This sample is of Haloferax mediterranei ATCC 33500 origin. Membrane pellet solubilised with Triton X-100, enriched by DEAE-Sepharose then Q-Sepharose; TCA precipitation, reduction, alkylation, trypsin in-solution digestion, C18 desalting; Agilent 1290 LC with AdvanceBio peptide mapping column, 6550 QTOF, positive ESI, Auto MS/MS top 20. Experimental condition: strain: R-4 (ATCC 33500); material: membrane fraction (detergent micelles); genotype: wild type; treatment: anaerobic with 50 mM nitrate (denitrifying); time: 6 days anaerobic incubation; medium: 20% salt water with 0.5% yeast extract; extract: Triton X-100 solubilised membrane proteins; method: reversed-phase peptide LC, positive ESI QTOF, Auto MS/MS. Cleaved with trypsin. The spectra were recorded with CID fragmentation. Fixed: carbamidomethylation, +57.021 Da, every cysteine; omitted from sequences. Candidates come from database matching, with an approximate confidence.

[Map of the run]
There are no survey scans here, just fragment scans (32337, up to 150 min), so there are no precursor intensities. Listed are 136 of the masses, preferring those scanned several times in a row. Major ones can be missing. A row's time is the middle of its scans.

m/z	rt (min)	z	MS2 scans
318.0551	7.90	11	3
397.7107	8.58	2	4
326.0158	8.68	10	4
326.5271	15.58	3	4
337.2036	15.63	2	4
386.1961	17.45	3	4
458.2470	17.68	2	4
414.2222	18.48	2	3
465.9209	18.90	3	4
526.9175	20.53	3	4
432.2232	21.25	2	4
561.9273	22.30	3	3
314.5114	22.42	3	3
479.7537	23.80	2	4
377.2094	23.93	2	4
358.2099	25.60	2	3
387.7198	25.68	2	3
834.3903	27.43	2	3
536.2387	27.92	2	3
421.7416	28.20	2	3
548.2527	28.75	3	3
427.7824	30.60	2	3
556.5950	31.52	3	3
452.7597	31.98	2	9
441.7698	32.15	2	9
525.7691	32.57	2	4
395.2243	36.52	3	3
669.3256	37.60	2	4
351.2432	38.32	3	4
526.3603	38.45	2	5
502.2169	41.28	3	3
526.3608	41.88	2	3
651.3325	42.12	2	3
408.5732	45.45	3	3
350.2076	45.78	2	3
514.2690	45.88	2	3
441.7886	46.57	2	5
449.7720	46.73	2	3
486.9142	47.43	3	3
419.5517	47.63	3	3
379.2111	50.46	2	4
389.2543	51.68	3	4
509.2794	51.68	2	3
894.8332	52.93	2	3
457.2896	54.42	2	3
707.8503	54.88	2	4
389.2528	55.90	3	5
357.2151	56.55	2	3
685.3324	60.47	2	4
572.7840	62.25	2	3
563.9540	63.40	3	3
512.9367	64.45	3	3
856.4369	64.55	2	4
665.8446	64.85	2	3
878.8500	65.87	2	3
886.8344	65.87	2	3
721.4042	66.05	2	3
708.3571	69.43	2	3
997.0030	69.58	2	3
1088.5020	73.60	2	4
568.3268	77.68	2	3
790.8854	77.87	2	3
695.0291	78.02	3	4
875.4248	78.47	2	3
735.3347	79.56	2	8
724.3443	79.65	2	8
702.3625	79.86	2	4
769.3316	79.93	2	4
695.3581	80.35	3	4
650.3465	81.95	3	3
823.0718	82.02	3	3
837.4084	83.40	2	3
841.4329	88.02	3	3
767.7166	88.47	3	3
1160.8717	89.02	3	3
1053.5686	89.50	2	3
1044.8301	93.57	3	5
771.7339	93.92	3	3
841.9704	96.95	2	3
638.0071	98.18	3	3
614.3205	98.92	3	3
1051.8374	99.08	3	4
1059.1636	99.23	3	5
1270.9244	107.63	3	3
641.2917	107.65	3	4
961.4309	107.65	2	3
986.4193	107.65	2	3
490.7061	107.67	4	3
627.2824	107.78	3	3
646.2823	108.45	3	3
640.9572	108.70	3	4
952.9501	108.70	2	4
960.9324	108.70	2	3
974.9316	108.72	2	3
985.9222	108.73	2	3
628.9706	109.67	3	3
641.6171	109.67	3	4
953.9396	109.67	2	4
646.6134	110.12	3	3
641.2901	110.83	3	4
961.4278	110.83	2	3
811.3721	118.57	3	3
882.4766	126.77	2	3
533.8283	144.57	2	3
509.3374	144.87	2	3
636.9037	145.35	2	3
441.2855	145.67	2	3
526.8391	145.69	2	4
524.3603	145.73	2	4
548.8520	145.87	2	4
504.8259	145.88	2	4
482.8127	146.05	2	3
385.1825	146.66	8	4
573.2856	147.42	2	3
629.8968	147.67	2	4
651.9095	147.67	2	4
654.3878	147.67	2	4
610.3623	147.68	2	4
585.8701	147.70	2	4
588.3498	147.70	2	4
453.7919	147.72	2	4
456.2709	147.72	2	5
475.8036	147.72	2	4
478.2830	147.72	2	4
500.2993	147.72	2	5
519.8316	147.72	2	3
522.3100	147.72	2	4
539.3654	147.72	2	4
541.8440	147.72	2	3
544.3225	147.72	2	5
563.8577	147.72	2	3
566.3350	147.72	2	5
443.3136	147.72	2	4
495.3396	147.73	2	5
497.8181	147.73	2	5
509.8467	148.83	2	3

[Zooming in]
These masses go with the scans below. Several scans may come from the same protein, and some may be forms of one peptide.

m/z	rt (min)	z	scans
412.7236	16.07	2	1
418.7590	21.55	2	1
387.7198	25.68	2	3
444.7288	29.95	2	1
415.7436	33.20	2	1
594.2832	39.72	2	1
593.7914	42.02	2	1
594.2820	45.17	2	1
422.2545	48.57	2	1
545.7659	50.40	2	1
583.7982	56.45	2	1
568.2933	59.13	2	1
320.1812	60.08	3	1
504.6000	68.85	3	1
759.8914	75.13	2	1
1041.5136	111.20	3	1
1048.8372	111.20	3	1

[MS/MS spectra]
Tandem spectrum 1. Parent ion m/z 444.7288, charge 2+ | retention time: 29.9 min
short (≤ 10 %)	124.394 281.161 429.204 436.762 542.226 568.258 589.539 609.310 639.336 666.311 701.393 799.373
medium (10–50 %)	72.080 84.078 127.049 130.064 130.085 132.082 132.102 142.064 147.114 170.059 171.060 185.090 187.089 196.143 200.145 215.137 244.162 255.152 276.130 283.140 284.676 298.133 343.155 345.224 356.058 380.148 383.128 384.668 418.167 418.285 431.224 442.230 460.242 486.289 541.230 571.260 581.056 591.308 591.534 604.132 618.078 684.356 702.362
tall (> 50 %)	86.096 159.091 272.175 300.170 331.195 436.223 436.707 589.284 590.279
Peptide call: WIEEPSK
Probability correct: 0.99
Fragment assignments: 86.096 = imm L/I | 130.085 = y1-NH3 | 147.114 = y1 | 159.091 = imm W | 272.175 = a2 | 300.170 = b2 | 331.195 = y3 | 442.230 = y4-H2O | 460.242 = y4 | 589.284 = y5 | 684.356 = y6-H2O | 702.362 = y6

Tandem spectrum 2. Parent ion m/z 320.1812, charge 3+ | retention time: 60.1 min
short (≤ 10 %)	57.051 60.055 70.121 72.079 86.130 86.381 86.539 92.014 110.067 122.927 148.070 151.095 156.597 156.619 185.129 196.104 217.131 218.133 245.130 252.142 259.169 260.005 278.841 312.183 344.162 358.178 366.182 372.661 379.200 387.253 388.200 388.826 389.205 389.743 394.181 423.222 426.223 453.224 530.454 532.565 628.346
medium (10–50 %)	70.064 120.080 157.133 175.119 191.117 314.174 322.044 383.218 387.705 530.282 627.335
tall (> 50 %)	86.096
Peptide call: LAFPFAHR
Probability correct: 0.99
Fragment assignments: 70.064 = imm P | 86.096 = imm L/I | 120.080 = imm F | 157.133 = a2 | 175.119 = y1 | 185.129 = b2 | 217.131 = int(FP-CO) | 245.130 = int(FP) | 312.183 = y2 | 314.174 = y5^2 | 366.182 = y3-NH3 | 379.200 = y6-NH3^2 | 383.218 = y3 | 387.705 = y6^2 | 423.222 = y7^2 | 453.224 = int(PFAH) | 530.282 = y4 | 627.335 = y5

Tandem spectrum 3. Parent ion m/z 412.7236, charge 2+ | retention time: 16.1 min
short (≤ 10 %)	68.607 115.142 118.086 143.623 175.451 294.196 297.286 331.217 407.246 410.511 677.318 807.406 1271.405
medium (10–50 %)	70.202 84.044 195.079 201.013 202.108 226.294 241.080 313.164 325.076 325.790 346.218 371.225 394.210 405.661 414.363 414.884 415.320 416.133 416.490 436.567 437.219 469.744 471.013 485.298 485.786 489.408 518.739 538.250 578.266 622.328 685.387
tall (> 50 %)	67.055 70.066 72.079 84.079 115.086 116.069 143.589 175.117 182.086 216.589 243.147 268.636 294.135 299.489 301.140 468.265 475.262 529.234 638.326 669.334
Peptide call: no confident match

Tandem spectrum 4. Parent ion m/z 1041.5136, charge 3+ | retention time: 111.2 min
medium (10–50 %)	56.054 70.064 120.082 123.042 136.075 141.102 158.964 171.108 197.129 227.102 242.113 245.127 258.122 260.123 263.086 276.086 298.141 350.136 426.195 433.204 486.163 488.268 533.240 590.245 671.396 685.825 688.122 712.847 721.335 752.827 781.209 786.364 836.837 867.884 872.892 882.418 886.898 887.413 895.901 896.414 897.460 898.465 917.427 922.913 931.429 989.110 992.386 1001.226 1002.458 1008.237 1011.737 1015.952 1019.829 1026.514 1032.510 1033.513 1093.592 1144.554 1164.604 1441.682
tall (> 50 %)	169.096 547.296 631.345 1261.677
Peptide call: TASVPFHFWAPEAYEGAPAPVSAFLSSASK
Probability correct: 0.90
Fragment assignments: 70.064 = imm P | 120.082 = imm F | 136.075 = imm Y | 141.102 = int(AP-CO) | 169.096 = int(AP) | 197.129 = int(VP) | 227.102 = int(PE) | 242.113 = b3-H2O | 245.127 = int(PF) | 258.122 = int(WA) | 260.123 = b3 | 298.141 = int(APE) | 350.136 = int(YEG) | 547.296 = y11^2 | 590.245 = int(PEAYE) | 631.345 = y13^2 | 685.825 = b12^2 | 721.335 = b13^2 | 786.364 = int(PFHFWA) | 886.898 = b16-H2O^2 | 895.901 = b16^2 | 897.460 = y9 | 898.465 = y9 iso1 | 931.429 = b17^2 | 1093.592 = y11 | 1144.554 = b10 | 1164.604 = y12 | 1261.677 = y13 | 1441.682 = b13

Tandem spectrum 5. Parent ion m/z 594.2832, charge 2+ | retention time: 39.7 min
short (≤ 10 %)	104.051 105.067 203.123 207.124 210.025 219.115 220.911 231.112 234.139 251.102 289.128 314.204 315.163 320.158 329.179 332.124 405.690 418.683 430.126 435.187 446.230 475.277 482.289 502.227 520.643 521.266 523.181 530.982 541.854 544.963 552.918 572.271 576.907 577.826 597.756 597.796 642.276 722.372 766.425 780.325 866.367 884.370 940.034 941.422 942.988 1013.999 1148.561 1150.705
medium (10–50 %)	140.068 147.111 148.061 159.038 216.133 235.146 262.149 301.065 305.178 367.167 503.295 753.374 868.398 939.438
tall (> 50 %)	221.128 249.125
Peptide call: TFADYN[Deamidated]GIASK
Probability correct: 0.95
Fragment assignments: 147.111 = y1 | 216.133 = y2-H2O | 221.128 = a2 | 231.112 = b2-H2O | 234.139 = y2 | 249.125 = b2 | 305.178 = y3 | 320.158 = b3 | 329.179 = int(GIAS) | 435.187 = b4 | 475.277 = y5 | 753.374 = y7 | 866.367 = b8-NH3 | 868.398 = y8 | 939.438 = y9

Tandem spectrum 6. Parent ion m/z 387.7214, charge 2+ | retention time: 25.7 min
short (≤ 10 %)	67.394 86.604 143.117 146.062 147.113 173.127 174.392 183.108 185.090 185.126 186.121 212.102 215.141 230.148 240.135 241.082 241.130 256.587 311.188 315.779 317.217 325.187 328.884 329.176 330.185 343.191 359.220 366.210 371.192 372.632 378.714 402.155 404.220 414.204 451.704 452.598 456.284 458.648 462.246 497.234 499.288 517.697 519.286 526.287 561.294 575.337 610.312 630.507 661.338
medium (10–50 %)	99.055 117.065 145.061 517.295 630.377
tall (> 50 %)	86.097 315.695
Peptide call: GSIEAGLK
Probability correct: 0.80
Fragment assignments: 86.097 = imm L/I | 117.065 = a2 | 145.061 = b2 | 146.062 = b2 iso1 | 147.113 = y1 | 186.121 = y4-NH3^2 | 230.148 = a3 | 240.135 = b3-H2O | 315.695 = y6^2 | 317.217 = y3 | 371.192 = int(IEAG) | 378.714 = precursor-H2O^2 | 497.234 = b6-H2O | 499.288 = y5-H2O | 517.295 = y5 | 610.312 = b7-H2O | 630.377 = y6

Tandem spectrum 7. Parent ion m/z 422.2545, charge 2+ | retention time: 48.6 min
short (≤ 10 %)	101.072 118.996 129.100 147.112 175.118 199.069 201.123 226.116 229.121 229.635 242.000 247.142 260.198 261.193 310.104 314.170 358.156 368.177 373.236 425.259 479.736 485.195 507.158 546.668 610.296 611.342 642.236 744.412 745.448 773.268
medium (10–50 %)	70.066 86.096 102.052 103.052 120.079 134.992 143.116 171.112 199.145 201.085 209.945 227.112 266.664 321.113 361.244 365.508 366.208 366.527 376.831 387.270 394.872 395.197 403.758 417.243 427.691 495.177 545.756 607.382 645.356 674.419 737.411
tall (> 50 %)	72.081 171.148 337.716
Peptide call: VVDLLER
Probability correct: 0.25
Not ruled out: VVDILER [0.25]
Fragment assignments, assuming the first: 72.081 = imm V | 86.096 = imm L/I | 171.148 = a2 | 175.118 = y1 | 199.145 = b2 | 314.170 = b3 | 417.243 = y3 | 645.356 = y5 | 744.412 = y6

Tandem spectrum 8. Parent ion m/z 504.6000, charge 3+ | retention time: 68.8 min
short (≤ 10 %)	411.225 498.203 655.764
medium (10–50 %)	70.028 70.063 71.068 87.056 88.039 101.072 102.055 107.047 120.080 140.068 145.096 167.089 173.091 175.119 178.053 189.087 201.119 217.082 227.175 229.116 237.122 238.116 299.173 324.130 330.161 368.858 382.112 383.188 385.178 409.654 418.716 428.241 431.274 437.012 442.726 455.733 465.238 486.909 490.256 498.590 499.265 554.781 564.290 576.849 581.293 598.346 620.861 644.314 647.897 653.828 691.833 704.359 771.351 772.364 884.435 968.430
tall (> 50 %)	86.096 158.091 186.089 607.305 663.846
Peptide call: NAISELLDSGHEVK
Probability correct: 0.90
Fragment assignments: 86.096 = imm L/I | 87.056 = a1 | 88.039 = imm D | 102.055 = imm E | 158.091 = a2 | 186.089 = b2 | 189.087 = int(SE-CO) | 217.082 = int(SE) | 227.175 = int(LL) | 229.116 = int(LD) | 299.173 = b3 | 324.130 = int(GHE) | 442.726 = y8^2 | 490.256 = y9-H2O^2 | 498.590 = precursor-H2O^3 | 499.265 = y9^2 | 554.781 = y10-H2O^2 | 607.305 = y11^2 | 663.846 = y12^2 | 771.351 = y7 | 884.435 = y8

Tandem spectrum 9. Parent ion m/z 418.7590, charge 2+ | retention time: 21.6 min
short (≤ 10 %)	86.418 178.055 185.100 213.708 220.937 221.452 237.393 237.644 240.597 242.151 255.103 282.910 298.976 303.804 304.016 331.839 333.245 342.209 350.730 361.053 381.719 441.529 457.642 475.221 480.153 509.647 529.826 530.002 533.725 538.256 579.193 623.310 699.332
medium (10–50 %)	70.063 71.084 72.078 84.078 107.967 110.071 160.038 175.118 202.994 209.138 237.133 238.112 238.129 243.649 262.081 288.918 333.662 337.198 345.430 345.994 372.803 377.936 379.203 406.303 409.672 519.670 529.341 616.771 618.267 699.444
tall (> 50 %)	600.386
Peptide call: HVAAVLAR
Probability correct: 0.98
Fragment assignments: 72.078 = imm V | 110.071 = imm H | 175.118 = y1 | 209.138 = a2 | 237.133 = b2 | 342.209 = y3-NH3 | 379.203 = b4 | 529.341 = y5 | 600.386 = y6 | 699.444 = y7

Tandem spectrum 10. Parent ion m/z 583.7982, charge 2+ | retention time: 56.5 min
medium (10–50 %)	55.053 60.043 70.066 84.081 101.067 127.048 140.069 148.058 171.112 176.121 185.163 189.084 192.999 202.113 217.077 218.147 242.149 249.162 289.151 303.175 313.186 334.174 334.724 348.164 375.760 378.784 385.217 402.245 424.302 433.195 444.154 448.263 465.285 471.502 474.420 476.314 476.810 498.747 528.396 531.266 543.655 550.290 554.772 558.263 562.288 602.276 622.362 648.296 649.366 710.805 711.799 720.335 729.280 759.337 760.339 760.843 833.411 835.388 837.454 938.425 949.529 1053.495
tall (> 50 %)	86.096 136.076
Peptide call: LGYIDELESK
Probability correct: 0.99
Fragment assignments: 60.043 = imm S | 84.081 = imm K-NH3 | 86.096 = imm L/I | 136.076 = imm Y | 171.112 = b2 | 334.174 = b3 | 498.747 = y8^2 | 562.288 = b5 | 720.335 = y6 | 833.411 = y7 | 1053.495 = y9

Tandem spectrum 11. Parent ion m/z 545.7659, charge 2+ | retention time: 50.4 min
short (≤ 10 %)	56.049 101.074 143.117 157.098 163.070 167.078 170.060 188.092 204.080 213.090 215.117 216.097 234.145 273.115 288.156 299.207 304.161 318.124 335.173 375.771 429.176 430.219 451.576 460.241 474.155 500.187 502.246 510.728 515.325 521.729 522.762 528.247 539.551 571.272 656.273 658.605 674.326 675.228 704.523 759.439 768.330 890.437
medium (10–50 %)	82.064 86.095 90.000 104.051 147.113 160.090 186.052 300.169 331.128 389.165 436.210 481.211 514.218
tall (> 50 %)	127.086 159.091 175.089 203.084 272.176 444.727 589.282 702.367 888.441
Relative to scan 1, this peptide measures about 202.07 Da heavier. Recurring here: that scan's y1, y4, y5 and y6. Moved by the same mass: that scan's b2 to 502.246 (b4 here).
Peptide call: AMWIEEPSK
Probability correct: 0.99
Fragment assignments: 86.095 = imm L/I | 104.051 = imm M | 147.113 = y1 | 159.091 = imm W | 175.089 = a2 | 203.084 = b2 | 234.145 = y2 | 272.176 = int(WI-CO) | 300.169 = int(WI) | 389.165 = b3 | 436.210 = y7-NH3^2 | 444.727 = y7^2 | 460.241 = y4 | 502.246 = b4 | 571.272 = y5-H2O | 589.282 = y5 | 702.367 = y6 | 888.441 = y7

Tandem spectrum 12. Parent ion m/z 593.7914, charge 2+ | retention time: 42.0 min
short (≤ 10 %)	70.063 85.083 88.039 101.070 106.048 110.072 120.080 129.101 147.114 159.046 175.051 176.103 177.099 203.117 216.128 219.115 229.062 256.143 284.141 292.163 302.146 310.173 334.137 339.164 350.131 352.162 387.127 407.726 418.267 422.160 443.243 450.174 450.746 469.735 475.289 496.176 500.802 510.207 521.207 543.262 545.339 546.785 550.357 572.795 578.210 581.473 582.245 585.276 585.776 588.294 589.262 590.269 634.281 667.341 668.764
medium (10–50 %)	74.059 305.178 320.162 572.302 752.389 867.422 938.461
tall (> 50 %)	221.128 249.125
Compared with scan 5, this peptide measures about 0.98 Da lighter. Recurring here: that scan's b2, b3, y1, y3 and y5. Shifted by that mass: scan 5's y7 to 752.389, y8 to 867.422, y9 to 938.461.
Peptide call: TFADYNGIASK
Probability correct: 0.99
Fragment assignments: 74.059 = a1 | 88.039 = imm D | 120.080 = imm F | 129.101 = y1-H2O | 147.114 = y1 | 219.115 = int(FA) | 221.128 = a2 | 249.125 = b2 | 292.163 = a3 | 302.146 = b3-H2O | 305.178 = y3 | 320.162 = b3 | 418.267 = y4 | 469.735 = y9^2 | 475.289 = y5 | 543.262 = y10^2 | 572.302 = y6-NH3 | 585.276 = precursor-NH3^2 | 585.776 = precursor-NH3^2 iso1 | 752.389 = y7 | 867.422 = y8 | 938.461 = y9

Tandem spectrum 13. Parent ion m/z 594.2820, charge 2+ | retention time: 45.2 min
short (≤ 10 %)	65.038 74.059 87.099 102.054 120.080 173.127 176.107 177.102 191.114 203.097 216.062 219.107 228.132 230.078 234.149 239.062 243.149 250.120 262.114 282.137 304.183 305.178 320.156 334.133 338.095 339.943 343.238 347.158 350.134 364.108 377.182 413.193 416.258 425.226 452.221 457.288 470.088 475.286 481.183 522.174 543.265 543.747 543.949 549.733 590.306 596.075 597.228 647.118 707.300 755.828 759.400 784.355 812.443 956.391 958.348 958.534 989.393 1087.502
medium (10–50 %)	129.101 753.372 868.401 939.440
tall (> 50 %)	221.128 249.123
The same precursor as scan 5, but 5 min later. The peaks in common include that scan's b2, b3, y3, y5, y7, y8 and y9.
Peptide call: TFADYN[Deamidated]GIASK
Probability correct: 0.99
Fragment assignments: 74.059 = a1 | 120.080 = imm F | 129.101 = y1-H2O | 221.128 = a2 | 234.149 = y2 | 249.123 = b2 | 305.178 = y3 | 320.156 = b3 | 350.134 = int(ADY) | 475.286 = y5 | 590.306 = y6 | 753.372 = y7 | 868.401 = y8 | 939.440 = y9

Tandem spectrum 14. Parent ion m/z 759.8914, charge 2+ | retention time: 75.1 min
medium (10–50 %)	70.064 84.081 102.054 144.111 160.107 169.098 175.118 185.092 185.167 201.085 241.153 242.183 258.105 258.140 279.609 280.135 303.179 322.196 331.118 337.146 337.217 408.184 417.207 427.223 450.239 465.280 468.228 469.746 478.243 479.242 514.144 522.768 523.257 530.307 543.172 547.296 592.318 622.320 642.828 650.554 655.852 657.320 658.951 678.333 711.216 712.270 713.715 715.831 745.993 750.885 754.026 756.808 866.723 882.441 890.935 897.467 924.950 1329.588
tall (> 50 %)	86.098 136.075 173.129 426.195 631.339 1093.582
Peptide call: EGAPAPVSAFLSSASK
Probability correct: 0.45
Fragment assignments: 70.064 = imm P | 84.081 = imm K-NH3 | 86.098 = imm L/I | 102.054 = a1 | 258.105 = b3 | 337.146 = b4-H2O | 408.184 = b5-H2O | 426.195 = b5 | 479.242 = y5 | 523.257 = b6 | 547.296 = y11^2 | 592.318 = y6 | 622.320 = b7 | 631.339 = y13^2 | 750.885 = precursor-H2O^2 | 897.467 = y9 | 1093.582 = y11

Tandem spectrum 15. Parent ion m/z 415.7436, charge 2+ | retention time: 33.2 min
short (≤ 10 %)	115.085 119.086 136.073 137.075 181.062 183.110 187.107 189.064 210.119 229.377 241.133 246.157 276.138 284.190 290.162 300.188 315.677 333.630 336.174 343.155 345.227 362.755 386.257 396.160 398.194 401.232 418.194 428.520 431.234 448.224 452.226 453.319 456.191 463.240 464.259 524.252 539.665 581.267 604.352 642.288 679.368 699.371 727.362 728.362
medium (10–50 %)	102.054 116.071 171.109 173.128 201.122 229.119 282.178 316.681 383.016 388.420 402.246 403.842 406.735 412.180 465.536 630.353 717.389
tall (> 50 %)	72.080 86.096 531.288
Peptide call: LSVEGVAR
Probability correct: 0.90
Fragment assignments: 72.080 = imm V | 86.096 = imm L/I | 102.054 = imm E | 173.128 = a2 | 183.110 = b2-H2O | 187.107 = int(SV) | 201.122 = b2 | 229.119 = int(VE) | 246.157 = y2 | 282.178 = b3-H2O | 300.188 = b3 | 315.677 = y6^2 | 345.227 = y3 | 402.246 = y4 | 406.735 = precursor-H2O^2 | 531.288 = y5 | 630.353 = y6 | 699.371 = y7-H2O | 717.389 = y7

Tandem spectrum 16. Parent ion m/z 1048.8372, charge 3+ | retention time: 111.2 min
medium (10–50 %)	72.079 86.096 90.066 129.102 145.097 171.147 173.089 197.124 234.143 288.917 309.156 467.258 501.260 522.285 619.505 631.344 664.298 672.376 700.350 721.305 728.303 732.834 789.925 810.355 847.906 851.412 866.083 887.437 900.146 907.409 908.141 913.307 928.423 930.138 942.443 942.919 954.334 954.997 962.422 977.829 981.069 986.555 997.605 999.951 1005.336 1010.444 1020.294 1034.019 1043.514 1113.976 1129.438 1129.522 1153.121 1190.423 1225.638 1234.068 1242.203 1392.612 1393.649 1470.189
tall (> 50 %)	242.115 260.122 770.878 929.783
Peptide call: TASVPFHFWAPEAYEGAPAPVSAFLSSASK plus a sodium ion in place of a proton (+21.982 Da), site not determined
Probability correct: 0.40
Fragment assignments: 72.079 = imm V | 86.096 = imm L/I | 129.102 = y1-H2O | 145.097 = a2 | 173.089 = b2 | 234.143 = y2 | 242.115 = b3-H2O | 260.122 = b3 | 631.344 = y13^2 | 887.437 = b8 | 1129.522 = y22^2 | 1392.612 = b12 | 1393.649 = y26^2

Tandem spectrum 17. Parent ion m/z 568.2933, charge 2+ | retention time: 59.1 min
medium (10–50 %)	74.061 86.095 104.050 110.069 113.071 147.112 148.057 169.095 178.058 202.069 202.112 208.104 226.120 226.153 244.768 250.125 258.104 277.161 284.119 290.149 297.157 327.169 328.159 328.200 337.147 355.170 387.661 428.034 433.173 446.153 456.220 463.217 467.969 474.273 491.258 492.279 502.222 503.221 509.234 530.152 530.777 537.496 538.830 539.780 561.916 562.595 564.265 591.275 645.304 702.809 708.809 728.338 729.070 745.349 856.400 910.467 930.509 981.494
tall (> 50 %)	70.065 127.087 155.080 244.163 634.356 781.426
Peptide call: GPAEFAATFPK
Probability correct: 0.99
Fragment assignments: 70.065 = imm P | 74.061 = imm T | 127.087 = a2 | 147.112 = y1 | 155.080 = b2 | 169.095 = int(PA) | 208.104 = b3-H2O | 226.120 = b3 | 226.153 = y2-H2O | 244.163 = y2 | 290.149 = int(FAA) | 337.147 = b4-H2O | 474.273 = y4-H2O | 491.258 = y9^2 | 492.279 = y4 | 502.222 = b5 | 530.777 = y10-H2O^2 | 539.780 = y10^2 | 634.356 = y6 | 745.349 = b8 | 781.426 = y7 | 910.467 = y8 | 981.494 = y9

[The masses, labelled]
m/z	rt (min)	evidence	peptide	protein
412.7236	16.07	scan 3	no label	-
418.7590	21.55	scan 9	HVAAVLAR	pheT
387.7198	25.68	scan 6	GSIEAGLK (uncertain)	nuoN, if the peptide is right
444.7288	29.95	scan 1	WIEEPSK	nuoN
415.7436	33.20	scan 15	LSVEGVAR	pheT
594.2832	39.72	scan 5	TFADYN[Deamidated]GIASK	nuoN
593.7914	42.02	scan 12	TFADYNGIASK	nuoN
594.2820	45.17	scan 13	TFADYN[Deamidated]GIASK	nuoN
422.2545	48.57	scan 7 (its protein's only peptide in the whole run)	VVDLLER (only a guess)	ABC transporter ATP-binding protein (I3R934), if the peptide is right (rests on one peptide)
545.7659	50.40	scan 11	AMWIEEPSK	nuoN
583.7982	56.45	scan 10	LGYIDELESK	DUF354 domain-containing protein (I3R6H6)
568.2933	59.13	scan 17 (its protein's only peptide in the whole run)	GPAEFAATFPK	DUF2249 domain-containing protein (I3R6K8) (rests on one peptide)
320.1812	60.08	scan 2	LAFPFAHR	DUF354 domain-containing protein (I3R6H6)
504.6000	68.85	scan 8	NAISELLDSGHEVK	DUF354 domain-containing protein (I3R6H6)
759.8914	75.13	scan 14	EGAPAPVSAFLSSASK (only a guess)	nuoN, if the peptide is right
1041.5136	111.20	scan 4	TASVPFHFWAPEAYEGAPAPVSAFLSSASK	nuoN
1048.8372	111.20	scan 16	TASVPFHFWAPEAYEGAPAPVSAFLSSASK with a sodium ion in place of a proton (+21.982 Da); the site is not settled (only a guess)	nuoN, if the peptide is right

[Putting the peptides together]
- Scans 1, 4, 5, 11, 12 and 13: 4 peptides of NADH dehydrogenase, subunit N (Ubiquinone) (nuoN, I3R394). These scans cover residues 231-260, 381-391 and 454-462 of its 506 residues. Scans 6, 14 and 16 may belong here too.
- Scans 2, 8 and 10: 3 peptides of DUF354 domain-containing protein (HFX_2147, I3R6H6). These scans cover residues 18-31, 121-128 and 274-283 of its 341 residues.
- Scans 9 and 15: 2 peptides of Phenylalanine--tRNA ligase beta subunit (pheT, I3R8P4). These scans cover residues 57-64 and 484-491 of its 570 residues.